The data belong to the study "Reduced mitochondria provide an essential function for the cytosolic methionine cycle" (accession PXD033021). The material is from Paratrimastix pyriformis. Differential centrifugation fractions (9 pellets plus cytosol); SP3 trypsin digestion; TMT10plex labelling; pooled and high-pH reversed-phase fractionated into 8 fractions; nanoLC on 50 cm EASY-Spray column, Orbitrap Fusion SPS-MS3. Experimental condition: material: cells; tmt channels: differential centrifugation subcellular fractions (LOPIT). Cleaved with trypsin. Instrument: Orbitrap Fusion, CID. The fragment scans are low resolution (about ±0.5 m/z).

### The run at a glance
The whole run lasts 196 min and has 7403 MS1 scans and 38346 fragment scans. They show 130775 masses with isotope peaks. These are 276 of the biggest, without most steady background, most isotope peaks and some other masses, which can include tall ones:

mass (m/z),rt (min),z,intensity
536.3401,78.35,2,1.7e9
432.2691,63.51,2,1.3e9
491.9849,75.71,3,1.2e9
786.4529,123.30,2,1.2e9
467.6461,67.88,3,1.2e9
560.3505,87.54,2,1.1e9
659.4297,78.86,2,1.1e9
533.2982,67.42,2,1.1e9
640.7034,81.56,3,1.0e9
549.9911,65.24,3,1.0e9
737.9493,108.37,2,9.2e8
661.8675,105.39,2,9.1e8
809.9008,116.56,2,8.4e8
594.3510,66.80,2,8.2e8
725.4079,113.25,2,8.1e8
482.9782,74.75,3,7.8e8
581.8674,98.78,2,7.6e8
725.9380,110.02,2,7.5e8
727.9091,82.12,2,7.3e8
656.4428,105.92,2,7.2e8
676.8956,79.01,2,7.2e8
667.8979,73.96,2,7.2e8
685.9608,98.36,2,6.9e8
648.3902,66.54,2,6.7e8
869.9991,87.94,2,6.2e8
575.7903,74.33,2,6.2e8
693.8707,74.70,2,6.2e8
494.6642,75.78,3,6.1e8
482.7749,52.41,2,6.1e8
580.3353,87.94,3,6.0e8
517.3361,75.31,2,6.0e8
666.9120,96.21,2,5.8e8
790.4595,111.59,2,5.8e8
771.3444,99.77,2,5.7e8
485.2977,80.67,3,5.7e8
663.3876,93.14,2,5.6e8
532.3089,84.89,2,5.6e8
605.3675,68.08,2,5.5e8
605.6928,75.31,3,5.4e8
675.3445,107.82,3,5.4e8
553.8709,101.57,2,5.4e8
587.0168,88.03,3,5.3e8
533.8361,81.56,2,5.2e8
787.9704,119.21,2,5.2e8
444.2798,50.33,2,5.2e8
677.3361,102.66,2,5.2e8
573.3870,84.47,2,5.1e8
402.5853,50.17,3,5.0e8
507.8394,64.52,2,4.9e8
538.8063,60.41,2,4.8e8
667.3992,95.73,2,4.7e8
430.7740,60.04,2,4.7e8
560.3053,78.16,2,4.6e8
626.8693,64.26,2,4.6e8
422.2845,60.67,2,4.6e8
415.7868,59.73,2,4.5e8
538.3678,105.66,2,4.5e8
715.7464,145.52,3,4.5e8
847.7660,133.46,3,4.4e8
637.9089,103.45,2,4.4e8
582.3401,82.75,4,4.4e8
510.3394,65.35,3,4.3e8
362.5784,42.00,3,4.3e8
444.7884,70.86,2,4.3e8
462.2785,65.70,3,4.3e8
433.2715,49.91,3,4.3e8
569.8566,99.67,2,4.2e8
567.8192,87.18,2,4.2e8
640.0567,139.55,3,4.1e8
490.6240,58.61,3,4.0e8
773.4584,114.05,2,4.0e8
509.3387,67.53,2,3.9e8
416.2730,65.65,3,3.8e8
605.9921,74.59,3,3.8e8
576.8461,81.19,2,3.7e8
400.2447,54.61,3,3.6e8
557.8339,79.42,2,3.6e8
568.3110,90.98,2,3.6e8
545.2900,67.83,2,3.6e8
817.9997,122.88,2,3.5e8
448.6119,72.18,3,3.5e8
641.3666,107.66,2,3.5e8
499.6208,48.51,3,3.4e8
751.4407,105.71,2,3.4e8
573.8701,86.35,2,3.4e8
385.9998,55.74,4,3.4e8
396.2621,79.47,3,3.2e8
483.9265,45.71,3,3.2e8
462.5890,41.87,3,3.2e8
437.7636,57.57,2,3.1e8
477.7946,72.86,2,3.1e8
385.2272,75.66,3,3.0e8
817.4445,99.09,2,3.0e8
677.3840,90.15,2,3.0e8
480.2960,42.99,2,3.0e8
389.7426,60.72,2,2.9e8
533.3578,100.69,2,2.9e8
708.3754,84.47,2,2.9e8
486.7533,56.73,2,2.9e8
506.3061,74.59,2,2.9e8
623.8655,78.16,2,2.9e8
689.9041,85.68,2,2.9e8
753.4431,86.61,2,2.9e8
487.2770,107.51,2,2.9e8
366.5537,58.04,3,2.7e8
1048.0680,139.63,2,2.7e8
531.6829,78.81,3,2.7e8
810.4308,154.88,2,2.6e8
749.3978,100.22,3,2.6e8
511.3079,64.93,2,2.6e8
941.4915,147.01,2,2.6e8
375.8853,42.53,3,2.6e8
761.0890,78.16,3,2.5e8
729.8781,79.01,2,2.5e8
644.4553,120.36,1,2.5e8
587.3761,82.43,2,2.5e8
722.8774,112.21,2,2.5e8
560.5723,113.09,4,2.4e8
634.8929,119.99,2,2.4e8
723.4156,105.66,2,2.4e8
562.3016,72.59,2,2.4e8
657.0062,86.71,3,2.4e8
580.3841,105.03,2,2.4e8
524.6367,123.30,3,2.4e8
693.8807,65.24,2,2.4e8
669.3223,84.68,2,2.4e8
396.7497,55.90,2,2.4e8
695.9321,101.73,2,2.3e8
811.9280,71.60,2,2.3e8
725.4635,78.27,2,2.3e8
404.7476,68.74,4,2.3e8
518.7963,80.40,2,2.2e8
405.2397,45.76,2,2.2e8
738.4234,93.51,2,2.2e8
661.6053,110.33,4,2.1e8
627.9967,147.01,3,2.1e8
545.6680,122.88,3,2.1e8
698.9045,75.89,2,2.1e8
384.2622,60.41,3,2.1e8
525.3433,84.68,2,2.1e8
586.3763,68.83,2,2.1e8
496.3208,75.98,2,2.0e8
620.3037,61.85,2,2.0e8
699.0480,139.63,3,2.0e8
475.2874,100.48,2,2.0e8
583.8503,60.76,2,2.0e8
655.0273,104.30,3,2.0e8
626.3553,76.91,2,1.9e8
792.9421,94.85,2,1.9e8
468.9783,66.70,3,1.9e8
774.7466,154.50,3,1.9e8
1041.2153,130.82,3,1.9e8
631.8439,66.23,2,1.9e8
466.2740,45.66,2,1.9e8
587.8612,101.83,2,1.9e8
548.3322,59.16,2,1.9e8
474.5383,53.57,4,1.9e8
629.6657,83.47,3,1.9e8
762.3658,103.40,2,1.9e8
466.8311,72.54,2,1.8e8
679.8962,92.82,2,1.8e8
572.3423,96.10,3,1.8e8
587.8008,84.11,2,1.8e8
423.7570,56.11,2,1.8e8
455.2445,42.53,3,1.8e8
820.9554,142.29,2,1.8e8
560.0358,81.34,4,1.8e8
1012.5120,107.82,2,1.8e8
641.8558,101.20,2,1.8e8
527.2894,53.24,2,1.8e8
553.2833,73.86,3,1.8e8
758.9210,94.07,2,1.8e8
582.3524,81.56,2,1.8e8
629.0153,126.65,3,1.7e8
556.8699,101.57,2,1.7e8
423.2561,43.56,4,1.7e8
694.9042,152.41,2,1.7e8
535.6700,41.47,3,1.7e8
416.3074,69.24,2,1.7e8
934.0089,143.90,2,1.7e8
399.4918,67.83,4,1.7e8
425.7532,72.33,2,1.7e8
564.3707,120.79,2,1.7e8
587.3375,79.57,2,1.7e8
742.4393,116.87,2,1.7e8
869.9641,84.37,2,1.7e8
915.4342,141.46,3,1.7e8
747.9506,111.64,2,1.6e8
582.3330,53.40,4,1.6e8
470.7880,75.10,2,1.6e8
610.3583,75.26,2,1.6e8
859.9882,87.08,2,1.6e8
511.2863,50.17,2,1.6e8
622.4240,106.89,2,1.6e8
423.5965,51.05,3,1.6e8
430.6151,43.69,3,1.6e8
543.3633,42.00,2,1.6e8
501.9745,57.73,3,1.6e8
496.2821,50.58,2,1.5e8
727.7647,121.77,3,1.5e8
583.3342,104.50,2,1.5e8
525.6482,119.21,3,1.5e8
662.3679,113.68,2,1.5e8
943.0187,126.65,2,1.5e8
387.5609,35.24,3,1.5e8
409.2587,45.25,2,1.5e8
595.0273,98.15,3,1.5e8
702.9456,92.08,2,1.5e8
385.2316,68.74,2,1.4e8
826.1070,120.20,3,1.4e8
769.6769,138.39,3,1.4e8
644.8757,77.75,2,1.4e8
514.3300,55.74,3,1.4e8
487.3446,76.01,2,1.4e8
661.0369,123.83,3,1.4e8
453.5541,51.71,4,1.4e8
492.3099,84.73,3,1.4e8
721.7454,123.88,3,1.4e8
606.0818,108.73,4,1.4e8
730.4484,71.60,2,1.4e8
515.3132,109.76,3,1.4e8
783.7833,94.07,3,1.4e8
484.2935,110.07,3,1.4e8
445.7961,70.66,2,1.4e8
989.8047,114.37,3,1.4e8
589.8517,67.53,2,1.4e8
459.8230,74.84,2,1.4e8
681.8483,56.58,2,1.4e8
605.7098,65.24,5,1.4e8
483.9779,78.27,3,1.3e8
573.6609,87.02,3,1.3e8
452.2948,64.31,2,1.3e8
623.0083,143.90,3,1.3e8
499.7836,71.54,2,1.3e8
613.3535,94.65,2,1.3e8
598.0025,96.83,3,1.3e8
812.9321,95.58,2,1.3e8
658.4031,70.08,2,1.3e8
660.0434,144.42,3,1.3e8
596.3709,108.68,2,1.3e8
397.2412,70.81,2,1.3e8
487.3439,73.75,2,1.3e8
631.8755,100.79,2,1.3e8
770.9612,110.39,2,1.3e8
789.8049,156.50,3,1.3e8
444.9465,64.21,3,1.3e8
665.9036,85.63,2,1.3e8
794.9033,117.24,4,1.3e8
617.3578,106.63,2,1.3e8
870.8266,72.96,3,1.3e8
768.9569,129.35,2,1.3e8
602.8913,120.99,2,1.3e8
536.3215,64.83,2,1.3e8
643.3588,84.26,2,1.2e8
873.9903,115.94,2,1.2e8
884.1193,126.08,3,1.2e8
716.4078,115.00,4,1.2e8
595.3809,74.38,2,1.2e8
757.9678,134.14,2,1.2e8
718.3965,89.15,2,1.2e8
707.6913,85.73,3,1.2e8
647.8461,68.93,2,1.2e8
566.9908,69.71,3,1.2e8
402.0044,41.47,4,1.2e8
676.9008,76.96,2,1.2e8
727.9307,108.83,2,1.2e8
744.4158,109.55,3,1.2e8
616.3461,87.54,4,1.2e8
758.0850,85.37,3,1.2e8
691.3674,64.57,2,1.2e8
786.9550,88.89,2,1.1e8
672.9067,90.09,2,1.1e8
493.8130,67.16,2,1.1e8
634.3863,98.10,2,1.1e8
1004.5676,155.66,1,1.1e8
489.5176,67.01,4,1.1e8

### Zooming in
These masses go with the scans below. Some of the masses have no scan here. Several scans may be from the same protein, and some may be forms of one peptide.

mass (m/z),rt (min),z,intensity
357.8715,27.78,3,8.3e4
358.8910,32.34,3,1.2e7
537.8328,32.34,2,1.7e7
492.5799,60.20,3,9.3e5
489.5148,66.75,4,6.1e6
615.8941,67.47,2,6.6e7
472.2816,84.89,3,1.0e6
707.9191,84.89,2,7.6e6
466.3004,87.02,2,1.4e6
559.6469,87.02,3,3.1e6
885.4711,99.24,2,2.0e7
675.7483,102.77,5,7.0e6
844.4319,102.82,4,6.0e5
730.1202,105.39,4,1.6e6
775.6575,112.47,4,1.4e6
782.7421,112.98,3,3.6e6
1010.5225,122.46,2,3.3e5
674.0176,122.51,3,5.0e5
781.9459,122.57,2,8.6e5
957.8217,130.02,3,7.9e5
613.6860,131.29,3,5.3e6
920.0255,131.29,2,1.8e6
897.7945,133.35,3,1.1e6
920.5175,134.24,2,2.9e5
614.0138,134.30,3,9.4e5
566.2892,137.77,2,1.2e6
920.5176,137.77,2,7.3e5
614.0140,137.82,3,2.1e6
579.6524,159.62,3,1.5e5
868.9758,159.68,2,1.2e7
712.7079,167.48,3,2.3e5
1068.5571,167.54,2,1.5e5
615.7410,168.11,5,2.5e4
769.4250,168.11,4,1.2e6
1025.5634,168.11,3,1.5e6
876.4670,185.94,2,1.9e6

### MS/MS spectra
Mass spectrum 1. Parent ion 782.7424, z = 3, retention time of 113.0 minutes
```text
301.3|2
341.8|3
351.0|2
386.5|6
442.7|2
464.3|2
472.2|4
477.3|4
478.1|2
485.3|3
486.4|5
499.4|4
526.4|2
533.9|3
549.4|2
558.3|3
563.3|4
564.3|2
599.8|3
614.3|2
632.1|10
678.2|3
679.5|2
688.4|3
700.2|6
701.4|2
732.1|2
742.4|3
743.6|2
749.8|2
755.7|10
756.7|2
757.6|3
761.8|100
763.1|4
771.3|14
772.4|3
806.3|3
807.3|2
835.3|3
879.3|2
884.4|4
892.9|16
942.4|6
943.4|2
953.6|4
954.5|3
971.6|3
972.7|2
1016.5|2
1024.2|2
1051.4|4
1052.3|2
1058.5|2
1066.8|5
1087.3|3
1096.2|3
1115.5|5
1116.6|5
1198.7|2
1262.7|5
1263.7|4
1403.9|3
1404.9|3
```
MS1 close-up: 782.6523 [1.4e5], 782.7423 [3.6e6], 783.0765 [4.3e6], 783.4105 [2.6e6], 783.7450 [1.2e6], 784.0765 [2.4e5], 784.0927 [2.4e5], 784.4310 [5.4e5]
Explained peaks: y8^2 at 472.2 | b3 at 485.3 | y10^2 at 558.3 | y5 at 563.3 | y5 iso1 at 564.3 | y11^2 at 632.1 | y6 at 678.2 | y12^2 at 688.4 | b13-H2O^2 at 761.8 | b13^2 or b6 at 771.3 | y7 at 806.3 | b7 at 884.4 | b15^2 at 892.9 | b8-H2O at 953.6 | b8 at 971.6 | b8 iso1 at 972.7 | y10 at 1115.5 | b12 at 1403.9 | b12 iso1 at 1404.9
Rank 1: (+229.16)-AIASQALSIFGDHQDVM(+15.99)AAR (99%)
From: Pyruvate:ferredoxin oxidoreductase (PAPYR_5359, A0ABQ8UHW7)

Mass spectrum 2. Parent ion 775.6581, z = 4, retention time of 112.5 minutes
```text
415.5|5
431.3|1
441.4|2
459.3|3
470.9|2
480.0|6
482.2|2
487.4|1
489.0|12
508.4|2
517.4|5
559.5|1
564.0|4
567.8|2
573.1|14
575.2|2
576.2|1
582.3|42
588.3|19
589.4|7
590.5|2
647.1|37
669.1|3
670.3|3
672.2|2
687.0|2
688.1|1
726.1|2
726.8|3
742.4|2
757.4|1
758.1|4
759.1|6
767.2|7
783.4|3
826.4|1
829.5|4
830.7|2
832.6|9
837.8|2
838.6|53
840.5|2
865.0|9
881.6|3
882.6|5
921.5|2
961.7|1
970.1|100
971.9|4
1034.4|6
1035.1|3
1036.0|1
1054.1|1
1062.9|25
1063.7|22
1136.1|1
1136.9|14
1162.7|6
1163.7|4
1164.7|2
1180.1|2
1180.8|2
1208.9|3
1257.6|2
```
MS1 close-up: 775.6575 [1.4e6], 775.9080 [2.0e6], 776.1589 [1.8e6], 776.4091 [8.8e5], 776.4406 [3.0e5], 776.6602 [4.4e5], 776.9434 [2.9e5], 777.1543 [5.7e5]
Explained peaks: b2 at 459.3 | b7^2 at 489.0 | b8^2 at 517.4 | b9-H2O^2 at 573.1 | b9^2 at 582.3 | b3 at 588.3 | b3 iso1 at 589.4 | y17^3 at 647.1 | y12^2 at 669.1 | b11^2 at 687.0 | b6 at 829.5 | b6 iso1 at 830.7 | y7 at 881.6 | b14^2 at 882.6 | y18^2 at 1034.4 | y19^2 at 1062.9 | b9 at 1162.7 | b9 iso1 at 1163.7
Rank 1: TK(+229.16)EPGSFGEPLYLDVAATIQNAHQQR (90%)
From: Pyruvate:ferredoxin oxidoreductase (PAPYR_5359, A0ABQ8UHW7)

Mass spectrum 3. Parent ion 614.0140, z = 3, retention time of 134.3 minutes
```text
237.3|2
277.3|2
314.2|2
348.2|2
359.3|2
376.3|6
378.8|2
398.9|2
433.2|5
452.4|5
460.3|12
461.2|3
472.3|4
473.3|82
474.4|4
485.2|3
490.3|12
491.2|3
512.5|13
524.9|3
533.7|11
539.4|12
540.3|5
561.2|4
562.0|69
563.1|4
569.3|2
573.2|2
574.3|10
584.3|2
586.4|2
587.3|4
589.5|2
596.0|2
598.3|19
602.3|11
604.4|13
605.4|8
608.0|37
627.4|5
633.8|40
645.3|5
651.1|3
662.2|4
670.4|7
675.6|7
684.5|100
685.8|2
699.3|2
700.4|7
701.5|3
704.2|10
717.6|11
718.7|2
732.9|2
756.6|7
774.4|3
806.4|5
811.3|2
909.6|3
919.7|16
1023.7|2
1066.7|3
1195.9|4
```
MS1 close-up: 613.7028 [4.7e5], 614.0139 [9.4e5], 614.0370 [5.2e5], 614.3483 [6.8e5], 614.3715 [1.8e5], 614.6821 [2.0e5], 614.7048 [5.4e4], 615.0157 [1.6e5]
Explained peaks: y2^2 at 237.3 | y1-NH3 at 359.3 | y1 at 376.3 | b6^2 at 460.3 | y2 at 473.3 | y2 iso1 at 474.4 | b7-H2O^2 at 524.9 | b7^2 at 533.7 | y3 at 574.3 | b8^2 at 598.3 | prec-H2O^3 at 608.0 | y4-H2O at 627.4 | b9^2 at 633.8 | y4 at 645.3 | b10^2 at 684.5 | y10-H2O^2 or y10-NH3^2 at 704.2 | b11^2 at 732.9 | y5 at 774.4 | b5 at 806.4 | b6 at 919.7 | b7 at 1066.7
Rank 1: (+229.16)-SVFENLFQ(+0.98)ATPK(+229.16) (99%)
From: Pyruvate:ferredoxin oxidoreductase (PAPYR_5359, A0ABQ8UHW7)

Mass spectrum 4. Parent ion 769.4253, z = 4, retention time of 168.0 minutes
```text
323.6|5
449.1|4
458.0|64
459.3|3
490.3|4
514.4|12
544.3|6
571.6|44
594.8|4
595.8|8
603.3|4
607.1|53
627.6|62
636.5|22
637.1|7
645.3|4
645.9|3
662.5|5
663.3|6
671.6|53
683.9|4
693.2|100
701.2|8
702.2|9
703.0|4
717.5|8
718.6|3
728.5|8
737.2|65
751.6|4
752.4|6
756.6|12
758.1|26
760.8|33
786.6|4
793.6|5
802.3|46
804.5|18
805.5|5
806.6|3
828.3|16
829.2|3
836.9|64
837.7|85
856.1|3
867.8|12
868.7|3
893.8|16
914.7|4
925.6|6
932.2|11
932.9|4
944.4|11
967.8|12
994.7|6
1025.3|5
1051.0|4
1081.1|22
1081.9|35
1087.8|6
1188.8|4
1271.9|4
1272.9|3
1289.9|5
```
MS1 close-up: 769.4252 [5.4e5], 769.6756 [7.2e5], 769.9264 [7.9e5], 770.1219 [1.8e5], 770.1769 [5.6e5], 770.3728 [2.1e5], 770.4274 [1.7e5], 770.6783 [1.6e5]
Explained peaks: y6^2 at 458.0 | b2 at 490.3 | y7^2 or y2-H2O at 514.4 | y8^2 at 571.6 | b3 at 603.3 | y9^2 at 607.1 | y10^2 at 671.6 | b10^2 at 702.2 | b4 at 717.5 | b4 iso1 at 718.6 | y11^2 at 737.2 | y4 at 760.8 | b12^2 at 802.3 | b5 at 804.5 | b5 iso1 at 805.5 | y13-H2O^2 or y13-NH3^2 at 828.3 | y13^2 at 836.9 | b13^2 at 867.8 | y14^2 at 893.8 | y6 at 914.7 | b14^2 at 932.2 | y15^2 at 944.4 | b15^2 at 967.8 | y16^2 at 994.7 | b17^2 at 1081.1 | b8 at 1188.8 | b9 at 1289.9
Rank 1: (+229.16)-FLLNSPWTTIEAMEANLPGDLK(+229.16)R (99%)
From: Pyruvate:ferredoxin oxidoreductase (PAPYR_5359, A0ABQ8UHW7)

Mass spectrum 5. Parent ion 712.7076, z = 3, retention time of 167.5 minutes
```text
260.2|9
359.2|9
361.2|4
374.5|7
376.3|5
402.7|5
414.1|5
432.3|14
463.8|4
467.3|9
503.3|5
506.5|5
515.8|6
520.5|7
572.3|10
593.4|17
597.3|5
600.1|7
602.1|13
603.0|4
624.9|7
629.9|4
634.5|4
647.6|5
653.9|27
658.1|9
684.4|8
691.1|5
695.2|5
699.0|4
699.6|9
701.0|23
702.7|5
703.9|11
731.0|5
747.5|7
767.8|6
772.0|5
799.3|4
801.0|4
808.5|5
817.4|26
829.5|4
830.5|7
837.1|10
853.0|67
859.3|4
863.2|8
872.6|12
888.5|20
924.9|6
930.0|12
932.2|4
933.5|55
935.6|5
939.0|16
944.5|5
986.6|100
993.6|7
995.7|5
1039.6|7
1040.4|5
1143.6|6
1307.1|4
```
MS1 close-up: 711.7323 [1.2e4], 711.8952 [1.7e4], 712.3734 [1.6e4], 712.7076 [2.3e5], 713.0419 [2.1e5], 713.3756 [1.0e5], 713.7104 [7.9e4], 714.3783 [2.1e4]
Explained peaks: y2 at 260.2 | b1 at 359.2 | y3 at 361.2 | y4 at 432.3 | b7^2 at 467.3 | y5 at 503.3 | b9^2 or a4 at 572.3 | b10^2 at 653.9 | b5 at 747.5 | b13-H2O^2 at 808.5 | b13^2 at 817.4 | y8 at 830.5 | b14^2 at 853.0 | b15^2 at 888.5 | b16-H2O^2 at 930.0 | b7 at 933.5 | b16^2 at 939.0 | b17-H2O^2 at 986.6 | y9 at 993.6 | b17^2 at 995.7 | b9 at 1143.6
Rank 1: (+229.16)-EPGSFGEPLYLDVAATIQ (99%)
From: Pyruvate:ferredoxin oxidoreductase (PAPYR_5359, A0ABQ8UHW7)

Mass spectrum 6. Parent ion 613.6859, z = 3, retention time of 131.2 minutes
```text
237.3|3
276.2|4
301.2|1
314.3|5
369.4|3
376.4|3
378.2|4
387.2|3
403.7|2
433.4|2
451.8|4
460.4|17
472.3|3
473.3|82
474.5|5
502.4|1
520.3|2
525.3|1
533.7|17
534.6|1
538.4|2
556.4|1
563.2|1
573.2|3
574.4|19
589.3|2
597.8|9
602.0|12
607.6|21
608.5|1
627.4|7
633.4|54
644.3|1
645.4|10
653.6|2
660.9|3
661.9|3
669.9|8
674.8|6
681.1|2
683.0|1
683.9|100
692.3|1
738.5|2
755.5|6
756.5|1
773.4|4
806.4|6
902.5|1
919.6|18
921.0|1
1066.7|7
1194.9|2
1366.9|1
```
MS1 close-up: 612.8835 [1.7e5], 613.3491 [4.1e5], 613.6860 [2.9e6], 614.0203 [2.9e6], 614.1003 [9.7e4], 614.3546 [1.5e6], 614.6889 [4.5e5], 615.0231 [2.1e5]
Relative to scan 3, this peptide measures about 0.98 Da lighter. Recurring here: that scan's b7^2, b8^2, b9^2, y1, y2, y2^2, y3 and y4.
Explained peaks: y2^2 at 237.3 | y1 at 376.4 | y5^2 at 387.2 | b6^2 at 460.4 | y2 at 473.3 | y2 iso1 at 474.5 | b7^2 at 533.7 | y3 at 574.4 | b8^2 at 597.8 | prec-H2O^3 at 607.6 | y4-H2O at 627.4 | b9^2 at 633.4 | y4 at 645.4 | b10-H2O^2 at 674.8 | b10^2 at 683.9 | y5-H2O at 755.5 | y5-H2O iso1 at 756.5 | y5 at 773.4 | b5 at 806.4 | b6 at 919.6 | b7 at 1066.7
Rank 1: (+229.16)-SVFENLFQATPK(+229.16) (99%)
From: Pyruvate:ferredoxin oxidoreductase (PAPYR_5359, A0ABQ8UHW7)

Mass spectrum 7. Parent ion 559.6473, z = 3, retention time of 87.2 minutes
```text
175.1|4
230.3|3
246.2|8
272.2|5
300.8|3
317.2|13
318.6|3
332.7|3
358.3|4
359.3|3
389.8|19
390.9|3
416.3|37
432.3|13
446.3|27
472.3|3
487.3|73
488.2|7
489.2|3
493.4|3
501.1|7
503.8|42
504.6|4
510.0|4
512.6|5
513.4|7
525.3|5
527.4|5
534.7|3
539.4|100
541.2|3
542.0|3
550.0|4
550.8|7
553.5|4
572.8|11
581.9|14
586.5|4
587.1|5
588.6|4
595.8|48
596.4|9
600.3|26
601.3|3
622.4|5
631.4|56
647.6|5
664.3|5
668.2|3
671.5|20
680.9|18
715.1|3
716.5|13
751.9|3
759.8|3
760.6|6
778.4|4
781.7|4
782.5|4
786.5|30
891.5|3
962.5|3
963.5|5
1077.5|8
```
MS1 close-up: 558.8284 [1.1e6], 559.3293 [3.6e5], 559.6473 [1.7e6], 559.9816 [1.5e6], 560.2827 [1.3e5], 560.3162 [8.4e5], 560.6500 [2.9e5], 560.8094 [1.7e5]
Explained peaks: y1 at 175.1 | y2 at 246.2 | y3 at 317.2 | b6^2 at 389.8 | y4 at 416.3 | b7^2 at 446.3 | y5 at 487.3 | y5 iso1 at 488.2 | b8^2 at 503.8 | b9^2 at 539.4 | b10^2 at 595.8 | y6 at 600.3 | y6 iso1 at 601.3 | b11^2 at 631.4 | b5 at 664.3 | y7 at 671.5 | b12^2 at 680.9 | b13^2 at 716.5 | b14^2 at 751.9 | b6 at 778.4 | y8 at 786.5 | b7 at 891.5 | b9 at 1077.5
Rank 1: HIHLYNIDAIAVAAR (99%)
From: Pyruvate:ferredoxin oxidoreductase (PAPYR_5359, A0ABQ8UHW7)

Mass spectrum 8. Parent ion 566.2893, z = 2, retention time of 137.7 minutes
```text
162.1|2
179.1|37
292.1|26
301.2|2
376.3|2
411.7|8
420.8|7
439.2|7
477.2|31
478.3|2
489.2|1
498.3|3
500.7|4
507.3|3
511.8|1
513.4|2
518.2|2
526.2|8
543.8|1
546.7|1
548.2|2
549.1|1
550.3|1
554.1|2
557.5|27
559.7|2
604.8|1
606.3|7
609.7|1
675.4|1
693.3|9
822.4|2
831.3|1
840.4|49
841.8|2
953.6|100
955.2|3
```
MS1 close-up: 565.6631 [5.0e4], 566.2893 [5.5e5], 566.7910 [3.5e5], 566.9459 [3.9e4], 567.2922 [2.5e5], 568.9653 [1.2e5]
Explained peaks: y1-NH3 at 162.1 | y1 at 179.1 | y2 at 292.1 | b1 at 301.2 | y3 at 439.2 | y4 at 526.2 | prec-H2O^2 at 557.5 | b4 at 606.3 | b5-H2O at 675.4 | b5 at 693.3 | b6 at 840.4 | b7 at 953.6
Rank 1: (+229.16)-ATGFSFLC(+57.02) (99%)
From: Pyruvate:ferredoxin oxidoreductase (PAPYR_5359, A0ABQ8UHW7)

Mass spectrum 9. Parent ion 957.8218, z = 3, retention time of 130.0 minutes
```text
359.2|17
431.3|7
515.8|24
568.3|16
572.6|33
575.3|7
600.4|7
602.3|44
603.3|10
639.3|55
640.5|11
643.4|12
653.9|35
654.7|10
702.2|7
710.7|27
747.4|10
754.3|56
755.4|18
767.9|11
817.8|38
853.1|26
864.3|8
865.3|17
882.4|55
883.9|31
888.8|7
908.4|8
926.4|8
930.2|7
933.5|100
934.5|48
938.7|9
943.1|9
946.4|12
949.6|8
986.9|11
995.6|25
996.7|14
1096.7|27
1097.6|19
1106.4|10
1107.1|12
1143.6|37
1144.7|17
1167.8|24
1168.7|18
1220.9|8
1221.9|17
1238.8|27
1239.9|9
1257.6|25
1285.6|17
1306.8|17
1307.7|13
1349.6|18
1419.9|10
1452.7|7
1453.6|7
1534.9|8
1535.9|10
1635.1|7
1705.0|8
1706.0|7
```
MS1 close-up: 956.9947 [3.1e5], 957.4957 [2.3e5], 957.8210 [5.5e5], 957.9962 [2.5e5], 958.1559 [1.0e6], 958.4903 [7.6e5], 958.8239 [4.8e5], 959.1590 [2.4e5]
Against scan 5, the neutral mass is about 735.34 Da heavier. Shared peaks include that scan's b1, b5, b7, b9, b10^2, b13^2, b14^2 and b15^2. Shifted by that mass: that scan's y3 to 1096.7 (y9 here), y4 to 1167.8 (y10 here), y5 to 1238.8 (y11 here).
Explained peaks: b1 at 359.2 | y3 at 431.3 | y4 at 568.3 | b9^2 at 572.6 | b4 at 600.4 | y5 at 639.3 | y5 iso1 at 640.5 | b10^2 at 653.9 | b5 at 747.4 | y6 at 754.3 | y6 iso1 at 755.4 | b12^2 at 767.9 | b13^2 at 817.8 | b14^2 at 853.1 | y7-H2O at 864.3 | y15^2 at 865.3 | y7 at 882.4 | b15^2 at 888.8 | b16-H2O^2 at 930.2 | b7 at 933.5 | b7 iso1 at 934.5 | b17-H2O^2 at 986.9 | y8 or b17^2 at 995.6 | y9 at 1096.7 | y9 iso1 at 1097.6 | b9 at 1143.6 | b9 iso1 at 1144.7 | y10 at 1167.8 | y10 iso1 at 1168.7 | y11 at 1238.8 | y11 iso1 at 1239.9 | y23^2 at 1257.6 | b22^2 at 1285.6 | b10 at 1306.8 | b10 iso1 at 1307.7 | b23^2 at 1349.6 | b11 at 1419.9 | y13 at 1452.7 | y13 iso1 at 1453.6 | b12 at 1534.9 | b12 iso1 at 1535.9 | b14 at 1705.0 | b14 iso1 at 1706.0
Rank 1: (+229.16)-EPGSFGEPLYLDVAATIQN(+0.98)AHQQR (95%)
From: Pyruvate:ferredoxin oxidoreductase (PAPYR_5359, A0ABQ8UHW7)

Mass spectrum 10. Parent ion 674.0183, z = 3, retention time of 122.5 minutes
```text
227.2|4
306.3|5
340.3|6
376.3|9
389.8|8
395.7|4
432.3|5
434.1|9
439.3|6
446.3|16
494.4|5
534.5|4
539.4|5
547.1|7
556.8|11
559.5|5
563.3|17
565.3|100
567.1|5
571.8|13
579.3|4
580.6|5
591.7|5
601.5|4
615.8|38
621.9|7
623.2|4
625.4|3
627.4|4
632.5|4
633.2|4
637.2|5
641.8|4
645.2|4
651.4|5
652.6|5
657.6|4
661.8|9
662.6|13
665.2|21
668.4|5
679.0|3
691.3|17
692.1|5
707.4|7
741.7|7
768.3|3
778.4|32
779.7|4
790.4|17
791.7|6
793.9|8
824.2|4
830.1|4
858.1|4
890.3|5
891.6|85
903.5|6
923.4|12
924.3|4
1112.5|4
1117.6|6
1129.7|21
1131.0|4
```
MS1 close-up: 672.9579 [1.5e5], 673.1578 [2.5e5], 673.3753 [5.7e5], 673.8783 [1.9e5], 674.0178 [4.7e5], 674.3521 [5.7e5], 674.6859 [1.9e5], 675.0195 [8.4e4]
Explained peaks: y2 at 306.3 | y6^2 at 395.7 | y3 at 434.1 | b6^2 at 446.3 | b8^2 at 559.5 | y4 at 563.3 | y9^2 at 565.3 | b9^2 at 615.8 | y10^2 at 621.9 | b10^2 at 665.2 | y5 at 691.3 | y5 iso1 at 692.1 | b4 at 707.4 | b5 at 778.4 | y6 at 790.4 | b12^2 at 793.9 | b13^2 at 858.1 | b6 at 891.6 | y7 at 903.5 | b14^2 at 923.4 | b8 at 1117.6 | y9 at 1129.7
Rank 1: (+229.16)-NEYAALPEIVQEQMR (99%)
From: Pyruvate:ferredoxin oxidoreductase (PAPYR_5359, A0ABQ8UHW7)

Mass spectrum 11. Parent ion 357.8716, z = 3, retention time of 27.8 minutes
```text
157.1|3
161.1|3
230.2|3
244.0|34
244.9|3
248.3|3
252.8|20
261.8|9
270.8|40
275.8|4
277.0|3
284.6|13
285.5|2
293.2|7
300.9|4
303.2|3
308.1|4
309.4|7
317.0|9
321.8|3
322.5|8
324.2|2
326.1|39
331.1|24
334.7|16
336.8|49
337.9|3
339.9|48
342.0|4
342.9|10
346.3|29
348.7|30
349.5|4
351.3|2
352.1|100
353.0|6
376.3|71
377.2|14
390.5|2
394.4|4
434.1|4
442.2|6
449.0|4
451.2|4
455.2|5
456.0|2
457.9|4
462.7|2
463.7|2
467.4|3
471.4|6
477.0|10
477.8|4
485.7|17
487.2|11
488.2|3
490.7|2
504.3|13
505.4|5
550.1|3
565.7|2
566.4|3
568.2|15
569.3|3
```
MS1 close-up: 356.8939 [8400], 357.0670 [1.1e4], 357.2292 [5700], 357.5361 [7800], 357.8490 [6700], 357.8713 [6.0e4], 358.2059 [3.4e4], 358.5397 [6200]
Explained peaks: y2^2 at 252.8 | b5^2 at 284.6 | b3 at 326.1 | b6-H2O^2 at 339.9 | b6^2 at 348.7 | prec-H2O^3 at 352.1 | y1 at 376.3 | y1 iso1 at 377.2 | b4 at 455.2 | y6^2 at 485.7 | y2-NH3 at 487.2 | y2-NH3 iso1 at 488.2 | y2 at 504.3 | y2 iso1 at 505.4 | b5 at 568.2 | b5 iso1 at 569.3
Rank 1: TSHEIQK(+229.16) (99%)
From: Pyruvate:ferredoxin oxidoreductase (PAPYR_5359, A0ABQ8UHW7)

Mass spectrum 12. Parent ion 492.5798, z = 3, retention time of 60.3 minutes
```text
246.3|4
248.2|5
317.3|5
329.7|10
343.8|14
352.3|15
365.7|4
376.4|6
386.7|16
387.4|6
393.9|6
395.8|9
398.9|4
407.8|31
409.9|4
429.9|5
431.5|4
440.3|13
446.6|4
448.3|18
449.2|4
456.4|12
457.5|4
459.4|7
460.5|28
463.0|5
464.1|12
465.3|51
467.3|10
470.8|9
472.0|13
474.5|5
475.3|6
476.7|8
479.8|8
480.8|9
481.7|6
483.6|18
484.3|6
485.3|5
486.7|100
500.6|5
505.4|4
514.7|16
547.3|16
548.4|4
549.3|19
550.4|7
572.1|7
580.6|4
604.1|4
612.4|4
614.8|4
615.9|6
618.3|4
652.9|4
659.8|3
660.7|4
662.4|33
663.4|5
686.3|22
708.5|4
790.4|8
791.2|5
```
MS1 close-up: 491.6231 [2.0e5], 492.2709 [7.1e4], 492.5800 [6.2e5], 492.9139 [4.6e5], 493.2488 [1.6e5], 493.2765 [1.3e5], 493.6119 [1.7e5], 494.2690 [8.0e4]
Explained peaks: y3 at 317.3 | b4^2 at 343.8 | y7-H2O^2 at 386.7 | y7^2 at 395.8 | b5^2 at 407.8 | y4 at 448.3 | y4 iso1 at 449.2 | b6-H2O^2 at 456.4 | y8^2 at 464.1 | b6^2 at 465.3 | prec-H2O^3 at 486.7 | b7^2 at 514.7 | y5 at 547.3 | y5 iso1 at 548.4 | b3 at 549.3 | y6 at 662.4 | y6 iso1 at 663.4 | b4 at 686.3 | y7 at 790.4 | y7 iso1 at 791.2
Rank 1: (+229.16)-FGDHQDVMAAR (99%)
From: Pyruvate:ferredoxin oxidoreductase (PAPYR_5359, A0ABQ8UHW7)

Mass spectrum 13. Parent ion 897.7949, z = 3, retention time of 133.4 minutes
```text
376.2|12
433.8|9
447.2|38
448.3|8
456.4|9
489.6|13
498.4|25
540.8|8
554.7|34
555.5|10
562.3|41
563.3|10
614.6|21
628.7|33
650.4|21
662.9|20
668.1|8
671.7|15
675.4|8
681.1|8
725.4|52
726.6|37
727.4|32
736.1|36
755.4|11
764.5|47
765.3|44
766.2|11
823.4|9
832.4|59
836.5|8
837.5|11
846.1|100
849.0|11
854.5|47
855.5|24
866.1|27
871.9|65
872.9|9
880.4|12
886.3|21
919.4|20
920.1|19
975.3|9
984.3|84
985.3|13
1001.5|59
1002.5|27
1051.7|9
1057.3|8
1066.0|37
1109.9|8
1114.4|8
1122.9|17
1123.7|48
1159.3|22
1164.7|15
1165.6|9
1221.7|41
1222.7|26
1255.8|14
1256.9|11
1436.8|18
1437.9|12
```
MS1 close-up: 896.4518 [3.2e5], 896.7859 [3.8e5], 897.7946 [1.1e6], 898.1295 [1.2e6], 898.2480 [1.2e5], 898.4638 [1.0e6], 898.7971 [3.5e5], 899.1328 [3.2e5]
Explained peaks: y1 at 376.2 | b6^2 at 433.8 | y2 at 447.2 | y2 iso1 at 448.3 | b2 at 456.4 | b7^2 at 498.4 | b8^2 at 554.7 | y3 at 562.3 | y3 iso1 at 563.3 | b9^2 at 628.7 | b4 at 650.4 | b10-H2O^2 at 662.9 | y9^2 at 675.4 | y4 at 725.4 | b11^2 at 736.1 | b12-H2O^2 at 755.4 | b12^2 at 764.5 | y5-H2O at 836.5 | b13^2 at 846.1 | y12^2 at 849.0 | y5 at 854.5 | y5 iso1 at 855.5 | b14^2 at 919.4 | b15^2 at 984.3 | y6 at 1001.5 | y6 iso1 at 1002.5 | b16^2 at 1066.0 | b17^2 at 1122.9 | y7 at 1164.7 | y7 iso1 at 1165.6 | y8 at 1221.7 | y8 iso1 at 1222.7 | b9 at 1255.8 | b9 iso1 at 1256.9 | y10 at 1436.8 | y10 iso1 at 1437.9
Rank 1: (+229.16)-LIGHN(+0.98)TELFSQGYFEYDAK(+229.16) (98%)
From: Pyruvate:ferredoxin oxidoreductase (PAPYR_5359, A0ABQ8UHW7)

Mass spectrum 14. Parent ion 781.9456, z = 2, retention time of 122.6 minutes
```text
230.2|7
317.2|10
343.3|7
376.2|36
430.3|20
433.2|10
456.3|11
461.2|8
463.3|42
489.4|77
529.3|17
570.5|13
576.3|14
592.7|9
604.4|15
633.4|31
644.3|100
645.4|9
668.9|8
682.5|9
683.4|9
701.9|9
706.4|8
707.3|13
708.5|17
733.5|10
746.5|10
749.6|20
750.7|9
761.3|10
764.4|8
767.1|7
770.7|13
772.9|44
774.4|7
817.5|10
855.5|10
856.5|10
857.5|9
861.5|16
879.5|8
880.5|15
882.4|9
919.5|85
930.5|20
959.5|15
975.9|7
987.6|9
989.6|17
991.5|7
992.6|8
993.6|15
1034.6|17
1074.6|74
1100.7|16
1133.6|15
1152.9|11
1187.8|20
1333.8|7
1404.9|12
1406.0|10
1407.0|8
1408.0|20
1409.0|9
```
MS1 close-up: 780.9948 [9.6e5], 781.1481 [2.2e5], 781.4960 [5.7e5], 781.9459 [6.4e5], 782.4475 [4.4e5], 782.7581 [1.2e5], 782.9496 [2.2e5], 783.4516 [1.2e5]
Explained peaks: b1 at 317.2 | y1 at 376.2 | b2 at 430.3 | y2 at 489.4 | b3 at 529.3 | y3 at 604.4 | b4 at 644.3 | b4 iso1 at 645.4 | y4 at 733.5 | prec-H2O^2 at 772.9 | y5 at 919.5 | b6 at 959.5 | y6 at 1034.6 | b7 at 1074.6 | y7 at 1133.6 | b8 at 1187.8
Rank 1: (+229.16)-SLVDWEDIK(+229.16) (99%)
From: Pyruvate:ferredoxin oxidoreductase (PAPYR_5359, A0ABQ8UHW7)

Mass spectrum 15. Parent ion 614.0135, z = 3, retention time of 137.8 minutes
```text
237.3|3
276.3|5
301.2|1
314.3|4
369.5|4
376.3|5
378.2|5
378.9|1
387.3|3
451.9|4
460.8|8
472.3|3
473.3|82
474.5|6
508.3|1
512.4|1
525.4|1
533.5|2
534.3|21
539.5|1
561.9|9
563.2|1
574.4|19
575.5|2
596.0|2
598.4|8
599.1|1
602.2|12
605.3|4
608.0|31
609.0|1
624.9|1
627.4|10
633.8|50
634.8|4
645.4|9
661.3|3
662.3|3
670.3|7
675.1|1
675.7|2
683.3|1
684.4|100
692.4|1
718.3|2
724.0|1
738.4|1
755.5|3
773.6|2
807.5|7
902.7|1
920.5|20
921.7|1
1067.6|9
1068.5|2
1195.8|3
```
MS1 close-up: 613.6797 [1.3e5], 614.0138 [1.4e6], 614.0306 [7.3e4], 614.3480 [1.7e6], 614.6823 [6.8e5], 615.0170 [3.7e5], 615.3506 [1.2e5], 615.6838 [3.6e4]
The same precursor as scan 3, but 3 min later. A modification may sit on another residue here, which would move the fragments between the two sites. The peaks in common include that scan's b8^2, b9^2, b10^2, y1, y2, y2^2, y3 and y4.
Explained peaks: y2^2 at 237.3 | y1 at 376.3 | y5^2 at 387.3 | y2 at 473.3 | y2 iso1 at 474.5 | b7^2 at 534.3 | y3 at 574.4 | y3 iso1 at 575.5 | b8^2 at 598.4 | prec-H2O^3 at 608.0 | y4-H2O at 627.4 | b9^2 at 633.8 | y4 at 645.4 | b10^2 at 684.4 | b4 at 692.4 | y5-H2O at 755.5 | y5 at 773.6 | b5 at 807.5 | y6 or b6 at 920.5 | b7 at 1067.6 | b7 iso1 at 1068.5 | b8 at 1195.8
Rank 1: (+229.16)-SVFEN(+0.98)LFQATPK(+229.16) (98%)
From: Pyruvate:ferredoxin oxidoreductase (PAPYR_5359, A0ABQ8UHW7)

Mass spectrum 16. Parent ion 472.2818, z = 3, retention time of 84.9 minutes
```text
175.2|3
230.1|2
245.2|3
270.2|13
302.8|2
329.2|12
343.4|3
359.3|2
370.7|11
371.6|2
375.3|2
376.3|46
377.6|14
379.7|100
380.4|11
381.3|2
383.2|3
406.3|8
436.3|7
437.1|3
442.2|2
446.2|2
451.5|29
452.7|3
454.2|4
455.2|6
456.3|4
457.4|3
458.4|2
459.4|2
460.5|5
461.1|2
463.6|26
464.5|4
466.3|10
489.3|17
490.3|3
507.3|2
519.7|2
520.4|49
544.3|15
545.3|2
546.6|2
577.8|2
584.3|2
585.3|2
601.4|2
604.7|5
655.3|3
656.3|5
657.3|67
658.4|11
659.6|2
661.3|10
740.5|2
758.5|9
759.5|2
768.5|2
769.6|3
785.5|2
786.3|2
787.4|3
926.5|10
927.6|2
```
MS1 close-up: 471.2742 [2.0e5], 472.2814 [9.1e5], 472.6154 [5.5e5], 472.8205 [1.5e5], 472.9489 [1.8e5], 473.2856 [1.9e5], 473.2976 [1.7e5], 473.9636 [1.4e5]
Explained peaks: y2^2 at 245.2 | y3^2 at 302.8 | b4^2 at 329.2 | y5-H2O^2 at 370.7 | y1 at 376.3 | b5^2 at 377.6 | y5^2 at 379.7 | b6^2 at 406.3 | y6^2 at 436.3 | b7^2 at 463.6 | prec-H2O^3 at 466.3 | y2 at 489.3 | y2 iso1 at 490.3 | b8^2 at 520.4 | b3 at 544.3 | b3 iso1 at 545.3 | b4 at 657.3 | b4 iso1 at 658.4 | y4 at 661.3 | y5 at 758.5 | y5 iso1 at 759.5 | b7 at 926.5 | b7 iso1 at 927.6
Rank 1: (+229.16)-EANLPGDLK(+229.16) (99%)
From: Pyruvate:ferredoxin oxidoreductase (PAPYR_5359, A0ABQ8UHW7)

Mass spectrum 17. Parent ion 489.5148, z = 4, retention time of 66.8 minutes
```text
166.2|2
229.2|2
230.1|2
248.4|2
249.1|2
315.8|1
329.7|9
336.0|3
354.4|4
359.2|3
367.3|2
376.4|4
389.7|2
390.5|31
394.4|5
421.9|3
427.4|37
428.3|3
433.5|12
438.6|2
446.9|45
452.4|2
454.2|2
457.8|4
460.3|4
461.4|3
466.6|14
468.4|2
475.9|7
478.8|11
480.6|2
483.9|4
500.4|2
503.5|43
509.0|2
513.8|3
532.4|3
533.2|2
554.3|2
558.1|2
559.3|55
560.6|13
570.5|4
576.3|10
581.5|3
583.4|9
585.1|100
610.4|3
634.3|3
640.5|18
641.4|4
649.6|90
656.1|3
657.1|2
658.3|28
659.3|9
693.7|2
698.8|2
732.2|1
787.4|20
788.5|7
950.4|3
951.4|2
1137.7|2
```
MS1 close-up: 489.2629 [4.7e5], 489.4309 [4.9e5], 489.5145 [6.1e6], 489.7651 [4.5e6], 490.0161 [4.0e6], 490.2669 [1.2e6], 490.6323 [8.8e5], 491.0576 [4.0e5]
Explained peaks: b4^2 at 329.7 | y4^2 at 354.4 | y1 at 376.4 | y8^3 at 390.5 | y9-H2O^3 at 427.4 | y9^3 at 433.5 | y6^2 at 446.9 | y10^3 or b6-H2O^2 at 466.6 | b6^2 at 475.9 | y7^2 at 503.5 | b7^2 at 532.4 | b3 at 559.3 | y3 at 570.5 | y8^2 at 585.1 | y9-H2O^2 or b4-H2O at 640.5 | y9^2 at 649.6 | b4 at 658.3 | b4 iso1 at 659.3 | y10^2 at 698.8 | b5 at 787.4 | b5 iso1 at 788.5 | b6 at 950.4 | b6 iso1 at 951.4
Rank 1: (+229.16)-EEAVEYLNAHGHK(+229.16) (99%)
From: Pyruvate:ferredoxin oxidoreductase (PAPYR_5359, A0ABQ8UHW7)

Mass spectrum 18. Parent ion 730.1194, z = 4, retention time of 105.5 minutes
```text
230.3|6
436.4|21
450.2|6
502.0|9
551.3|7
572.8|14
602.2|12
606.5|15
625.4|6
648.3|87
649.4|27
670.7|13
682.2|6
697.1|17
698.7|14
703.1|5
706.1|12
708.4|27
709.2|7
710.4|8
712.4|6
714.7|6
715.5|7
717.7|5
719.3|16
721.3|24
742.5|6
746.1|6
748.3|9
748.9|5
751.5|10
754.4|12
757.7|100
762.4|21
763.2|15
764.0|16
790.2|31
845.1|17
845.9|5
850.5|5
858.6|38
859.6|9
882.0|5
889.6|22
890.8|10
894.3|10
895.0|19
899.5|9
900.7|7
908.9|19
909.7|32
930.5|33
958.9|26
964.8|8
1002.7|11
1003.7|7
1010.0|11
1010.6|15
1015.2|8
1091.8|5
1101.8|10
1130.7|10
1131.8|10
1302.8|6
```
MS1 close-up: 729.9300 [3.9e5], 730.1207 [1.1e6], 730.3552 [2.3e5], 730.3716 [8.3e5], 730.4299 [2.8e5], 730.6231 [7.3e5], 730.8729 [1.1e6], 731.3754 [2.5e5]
Explained peaks: b7^2 at 502.0 | y5 at 551.3 | y15^3 at 572.8 | b4 at 625.4 | y6 at 648.3 | y6 iso1 at 649.4 | b10^2 at 670.7 | y12^2 at 697.1 | b11^2 at 706.1 | b5-H2O at 708.4 | b5-H2O iso1 at 709.2 | y13^2 or b12-H2O^2 at 754.4 | b18^3 at 757.7 | y7 at 762.4 | y14^2 at 790.2 | b13^2 at 845.1 | y15^2 at 858.6 | b6 at 889.6 | b6 iso1 at 890.8 | b14^2 at 895.0 | y8 at 899.5 | y16^2 at 908.9 | b15^2 at 930.5 | y17^2 at 958.9 | b7 at 1002.7 | b7 iso1 at 1003.7 | b16^2 at 1010.0 | y18^2 at 1015.2 | b8 at 1101.8 | y10 at 1130.7
Rank 1: (+229.16)-PINATYLVTHADYVAC(+57.02)HNPGYVGR (99%)
From: Pyruvate:ferredoxin oxidoreductase (PAPYR_5359, A0ABQ8UHW7)

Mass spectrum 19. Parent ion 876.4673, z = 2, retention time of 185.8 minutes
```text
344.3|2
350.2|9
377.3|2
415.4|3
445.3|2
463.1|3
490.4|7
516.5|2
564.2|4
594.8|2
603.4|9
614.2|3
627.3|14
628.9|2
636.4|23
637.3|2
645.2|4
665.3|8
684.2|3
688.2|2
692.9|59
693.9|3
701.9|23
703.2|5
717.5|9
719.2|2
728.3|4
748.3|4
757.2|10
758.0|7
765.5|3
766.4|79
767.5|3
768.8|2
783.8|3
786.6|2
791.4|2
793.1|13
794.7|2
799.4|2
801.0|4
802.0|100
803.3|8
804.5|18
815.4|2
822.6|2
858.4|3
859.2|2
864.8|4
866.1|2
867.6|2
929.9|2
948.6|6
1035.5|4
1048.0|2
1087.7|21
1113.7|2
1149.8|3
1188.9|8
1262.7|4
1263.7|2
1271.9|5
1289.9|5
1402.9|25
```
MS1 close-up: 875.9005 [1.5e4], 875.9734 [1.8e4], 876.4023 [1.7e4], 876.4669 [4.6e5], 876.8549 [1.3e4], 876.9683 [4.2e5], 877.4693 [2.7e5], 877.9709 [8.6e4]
Against scan 4, this peptide measures about 1322.75 Da lighter. The peaks in common include that scan's b2, b3, b4, b5, b8 and b9.
Explained peaks: y3 at 350.2 | b1 at 377.3 | y4-H2O at 445.3 | y4 at 463.1 | b2 at 490.4 | y5 at 564.2 | b3 at 603.4 | y6 at 665.3 | b4 at 717.5 | b5-H2O at 786.6 | b5 at 804.5 | prec-H2O^2 at 867.6 | y8 at 948.6 | y9 at 1035.5 | b7 at 1087.7 | y10 at 1149.8 | b8 at 1188.9 | y11 at 1262.7 | y11 iso1 at 1263.7 | b9-H2O at 1271.9 | b9 at 1289.9 | b10 at 1402.9
Rank 1: (+229.16)-FLLNSPWTTIEAM (99%)
From: Pyruvate:ferredoxin oxidoreductase (PAPYR_5359, A0ABQ8UHW7)

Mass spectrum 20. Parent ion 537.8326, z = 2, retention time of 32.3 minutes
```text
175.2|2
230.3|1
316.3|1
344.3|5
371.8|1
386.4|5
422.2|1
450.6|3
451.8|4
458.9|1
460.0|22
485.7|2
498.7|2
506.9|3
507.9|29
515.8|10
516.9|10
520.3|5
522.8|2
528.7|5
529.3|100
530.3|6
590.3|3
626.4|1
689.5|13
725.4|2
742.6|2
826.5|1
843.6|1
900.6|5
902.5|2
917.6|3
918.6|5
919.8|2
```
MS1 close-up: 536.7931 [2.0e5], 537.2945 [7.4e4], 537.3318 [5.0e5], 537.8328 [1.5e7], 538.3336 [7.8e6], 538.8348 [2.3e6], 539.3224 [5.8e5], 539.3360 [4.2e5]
Explained peaks: y1 at 175.2 | b1 at 386.4 | prec-H2O^2 at 529.3 | y6 at 590.3 | b4-NH3 at 626.4 | y7 at 689.5 | b5-NH3 at 725.4 | b5 at 742.6 | b6-NH3 at 826.5 | b6 at 843.6 | b7 at 900.6
Rank 1: (+229.16)-RVSAVTGR (98%)
From: Pyruvate:ferredoxin oxidoreductase (PAPYR_5359, A0ABQ8UHW7)

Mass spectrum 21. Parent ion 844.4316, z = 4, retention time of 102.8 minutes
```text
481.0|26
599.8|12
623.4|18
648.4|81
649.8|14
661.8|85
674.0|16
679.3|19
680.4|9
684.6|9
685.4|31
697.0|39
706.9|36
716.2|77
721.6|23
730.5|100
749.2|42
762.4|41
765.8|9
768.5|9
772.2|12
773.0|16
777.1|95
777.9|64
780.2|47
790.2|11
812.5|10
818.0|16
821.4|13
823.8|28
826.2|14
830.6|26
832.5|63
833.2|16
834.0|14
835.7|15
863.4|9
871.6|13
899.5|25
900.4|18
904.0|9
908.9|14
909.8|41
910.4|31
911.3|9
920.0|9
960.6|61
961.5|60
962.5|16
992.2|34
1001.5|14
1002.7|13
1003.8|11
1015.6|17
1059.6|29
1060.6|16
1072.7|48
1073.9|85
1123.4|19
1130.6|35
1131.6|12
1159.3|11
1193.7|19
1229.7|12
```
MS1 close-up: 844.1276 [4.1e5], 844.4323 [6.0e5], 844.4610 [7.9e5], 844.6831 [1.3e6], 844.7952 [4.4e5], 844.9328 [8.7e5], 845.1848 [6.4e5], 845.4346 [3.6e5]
Against scan 18, the neutral mass is about 457.25 Da heavier. The peaks in common include scan 18's y6, y7, y8, y10, y12^2, y14^2 and y16^2. Shifted by that mass, divided by the ion's charge: scan 18's b7^2 to 730.5 (b11^2 here), b13^2 to 1073.9 (b17^2 here), b14^2 to 1123.4 (b18^2 here).
Explained peaks: y6 at 648.4 | b16^3 at 661.8 | b10^2 at 674.0 | y12^2 at 697.0 | b17^3 at 716.2 | b11^2 at 730.5 | b18^3 at 749.2 | y7 at 762.4 | b12^2 at 780.2 | y14^2 at 790.2 | b13^2 at 830.6 | y8 at 899.5 | y8 iso1 at 900.4 | y16^2 at 908.9 | b16^2 at 992.2 | y9 at 1059.6 | y9 iso1 at 1060.6 | b17^2 at 1073.9 | b18^2 at 1123.4 | y10 at 1130.6 | y10 iso1 at 1131.6 | y11 at 1229.7
Rank 1: (+229.16)-FGPRPINATYLVTHADYVAC(+57.02)HNPGYVGR (99%)
From: Pyruvate:ferredoxin oxidoreductase (PAPYR_5359, A0ABQ8UHW7)

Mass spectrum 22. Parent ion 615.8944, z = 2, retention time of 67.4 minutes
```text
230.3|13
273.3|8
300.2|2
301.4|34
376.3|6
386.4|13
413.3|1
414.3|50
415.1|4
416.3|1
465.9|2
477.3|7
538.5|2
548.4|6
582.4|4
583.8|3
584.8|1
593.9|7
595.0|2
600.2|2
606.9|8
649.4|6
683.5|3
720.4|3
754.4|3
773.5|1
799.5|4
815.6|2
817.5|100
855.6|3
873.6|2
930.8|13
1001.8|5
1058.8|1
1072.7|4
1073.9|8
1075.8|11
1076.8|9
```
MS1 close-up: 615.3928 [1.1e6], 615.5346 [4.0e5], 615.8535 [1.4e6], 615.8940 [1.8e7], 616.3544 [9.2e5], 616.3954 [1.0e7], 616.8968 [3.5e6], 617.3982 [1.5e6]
Explained peaks: a1 at 273.3 | b1 at 301.4 | y1 at 376.3 | a2 at 386.4 | b2 at 414.3 | y2 at 477.3 | y3 at 548.4 | b4 at 582.4 | prec-H2O^2 at 606.9 | y4 at 649.4 | b5 at 683.5 | y5 at 720.4 | b6 at 754.4 | y6-H2O at 799.5 | y6 at 817.5 | b7 at 855.6 | y7 at 930.8
Rank 1: (+229.16)-ALPATATK(+229.16) (99%)
From: Pyruvate:ferredoxin oxidoreductase (PAPYR_5359, A0ABQ8UHW7)

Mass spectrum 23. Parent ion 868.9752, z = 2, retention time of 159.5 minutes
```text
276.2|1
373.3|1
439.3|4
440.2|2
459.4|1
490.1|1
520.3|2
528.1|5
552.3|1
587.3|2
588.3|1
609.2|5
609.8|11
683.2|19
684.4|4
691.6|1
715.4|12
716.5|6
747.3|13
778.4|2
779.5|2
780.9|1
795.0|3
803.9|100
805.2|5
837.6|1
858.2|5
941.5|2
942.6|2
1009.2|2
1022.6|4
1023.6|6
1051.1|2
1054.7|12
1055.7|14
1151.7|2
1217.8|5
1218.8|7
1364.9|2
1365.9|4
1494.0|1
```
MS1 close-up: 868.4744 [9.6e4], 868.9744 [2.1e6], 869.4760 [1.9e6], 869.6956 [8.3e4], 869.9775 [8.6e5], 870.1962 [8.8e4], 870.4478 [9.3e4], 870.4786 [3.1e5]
Explained peaks: y3 at 373.3 | b3 at 459.4 | y4 at 520.3 | b4 at 587.3 | y5 at 683.2 | y5 iso1 at 684.4 | b5 at 715.4 | b5 iso1 at 716.5 | y6-NH3 at 779.5 | b7 at 941.5 | y8 at 1022.6 | b8 at 1054.7 | b9 at 1217.8 | b10 at 1364.9
Rank 1: (+229.16)-GTAQQPEIYFQLL (99%)
From: Pyruvate:ferredoxin oxidoreductase (PAPYR_5359, A0ABQ8UHW7)

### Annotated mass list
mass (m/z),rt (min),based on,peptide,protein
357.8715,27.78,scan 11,TSHEIQK(+229.16),Pyruvate:ferredoxin oxidoreductase (A0ABQ8UHW7)
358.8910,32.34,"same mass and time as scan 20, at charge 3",(+229.16)-RVSAVTGR,Pyruvate:ferredoxin oxidoreductase (A0ABQ8UHW7)
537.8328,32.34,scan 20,(+229.16)-RVSAVTGR,Pyruvate:ferredoxin oxidoreductase (A0ABQ8UHW7)
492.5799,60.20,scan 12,(+229.16)-FGDHQDVMAAR,Pyruvate:ferredoxin oxidoreductase (A0ABQ8UHW7)
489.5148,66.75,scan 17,(+229.16)-EEAVEYLNAHGHK(+229.16),Pyruvate:ferredoxin oxidoreductase (A0ABQ8UHW7)
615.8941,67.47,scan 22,(+229.16)-ALPATATK(+229.16),Pyruvate:ferredoxin oxidoreductase (A0ABQ8UHW7)
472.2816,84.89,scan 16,(+229.16)-EANLPGDLK(+229.16),Pyruvate:ferredoxin oxidoreductase (A0ABQ8UHW7)
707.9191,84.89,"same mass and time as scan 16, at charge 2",(+229.16)-EANLPGDLK(+229.16),Pyruvate:ferredoxin oxidoreductase (A0ABQ8UHW7)
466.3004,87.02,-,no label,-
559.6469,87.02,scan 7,HIHLYNIDAIAVAAR,Pyruvate:ferredoxin oxidoreductase (A0ABQ8UHW7)
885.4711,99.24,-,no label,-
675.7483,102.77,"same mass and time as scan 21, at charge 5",(+229.16)-FGPRPINATYLVTHADYVAC(+57.02)HNPGYVGR,Pyruvate:ferredoxin oxidoreductase (A0ABQ8UHW7)
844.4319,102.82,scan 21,(+229.16)-FGPRPINATYLVTHADYVAC(+57.02)HNPGYVGR,Pyruvate:ferredoxin oxidoreductase (A0ABQ8UHW7)
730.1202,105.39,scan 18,(+229.16)-PINATYLVTHADYVAC(+57.02)HNPGYVGR,Pyruvate:ferredoxin oxidoreductase (A0ABQ8UHW7)
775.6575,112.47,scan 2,TK(+229.16)EPGSFGEPLYLDVAATIQNAHQQR,Pyruvate:ferredoxin oxidoreductase (A0ABQ8UHW7)
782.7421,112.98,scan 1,(+229.16)-AIASQALSIFGDHQDVM(+15.99)AAR,Pyruvate:ferredoxin oxidoreductase (A0ABQ8UHW7)
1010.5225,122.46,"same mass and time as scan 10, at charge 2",(+229.16)-NEYAALPEIVQEQMR,Pyruvate:ferredoxin oxidoreductase (A0ABQ8UHW7)
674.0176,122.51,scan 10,(+229.16)-NEYAALPEIVQEQMR,Pyruvate:ferredoxin oxidoreductase (A0ABQ8UHW7)
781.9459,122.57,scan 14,(+229.16)-SLVDWEDIK(+229.16),Pyruvate:ferredoxin oxidoreductase (A0ABQ8UHW7)
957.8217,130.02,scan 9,(+229.16)-EPGSFGEPLYLDVAATIQN(+0.98)AHQQR,Pyruvate:ferredoxin oxidoreductase (A0ABQ8UHW7)
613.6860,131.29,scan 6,(+229.16)-SVFENLFQATPK(+229.16),Pyruvate:ferredoxin oxidoreductase (A0ABQ8UHW7)
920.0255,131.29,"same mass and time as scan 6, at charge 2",(+229.16)-SVFENLFQATPK(+229.16),Pyruvate:ferredoxin oxidoreductase (A0ABQ8UHW7)
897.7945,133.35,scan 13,(+229.16)-LIGHN(+0.98)TELFSQGYFEYDAK(+229.16),Pyruvate:ferredoxin oxidoreductase (A0ABQ8UHW7)
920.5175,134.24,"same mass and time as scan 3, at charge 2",(+229.16)-SVFENLFQ(+0.98)ATPK(+229.16),Pyruvate:ferredoxin oxidoreductase (A0ABQ8UHW7)
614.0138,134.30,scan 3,(+229.16)-SVFENLFQ(+0.98)ATPK(+229.16),Pyruvate:ferredoxin oxidoreductase (A0ABQ8UHW7)
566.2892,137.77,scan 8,(+229.16)-ATGFSFLC(+57.02),Pyruvate:ferredoxin oxidoreductase (A0ABQ8UHW7)
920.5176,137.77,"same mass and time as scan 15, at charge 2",(+229.16)-SVFEN(+0.98)LFQATPK(+229.16),Pyruvate:ferredoxin oxidoreductase (A0ABQ8UHW7)
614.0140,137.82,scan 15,(+229.16)-SVFEN(+0.98)LFQATPK(+229.16),Pyruvate:ferredoxin oxidoreductase (A0ABQ8UHW7)
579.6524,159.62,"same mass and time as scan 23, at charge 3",(+229.16)-GTAQQPEIYFQLL,Pyruvate:ferredoxin oxidoreductase (A0ABQ8UHW7)
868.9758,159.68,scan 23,(+229.16)-GTAQQPEIYFQLL,Pyruvate:ferredoxin oxidoreductase (A0ABQ8UHW7)
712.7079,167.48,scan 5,(+229.16)-EPGSFGEPLYLDVAATIQ,Pyruvate:ferredoxin oxidoreductase (A0ABQ8UHW7)
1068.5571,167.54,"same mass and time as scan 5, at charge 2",(+229.16)-EPGSFGEPLYLDVAATIQ,Pyruvate:ferredoxin oxidoreductase (A0ABQ8UHW7)
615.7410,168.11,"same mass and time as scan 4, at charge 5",(+229.16)-FLLNSPWTTIEAMEANLPGDLK(+229.16)R,Pyruvate:ferredoxin oxidoreductase (A0ABQ8UHW7)
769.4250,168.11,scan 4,(+229.16)-FLLNSPWTTIEAMEANLPGDLK(+229.16)R,Pyruvate:ferredoxin oxidoreductase (A0ABQ8UHW7)
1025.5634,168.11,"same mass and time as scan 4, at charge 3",(+229.16)-FLLNSPWTTIEAMEANLPGDLK(+229.16)R,Pyruvate:ferredoxin oxidoreductase (A0ABQ8UHW7)
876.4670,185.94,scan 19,(+229.16)-FLLNSPWTTIEAM,Pyruvate:ferredoxin oxidoreductase (A0ABQ8UHW7)

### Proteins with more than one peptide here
- Scans 1, 2, 3, 4, 5, 6, 7, 8, 9, 10, 11, 12, 13, 14, 15, 16, 17, 18, 19, 20, 21, 22 and 23: 21 peptides of Pyruvate:ferredoxin oxidoreductase (PAPYR_5359, A0ABQ8UHW7). These scans cover residues 114-141, 175-181, 192-200, 216-228, 233-255, 283-295, 315-322, 329-354, 375-386, 438-456, 468-495, 508-530 and 536-550 of its 1200 residues.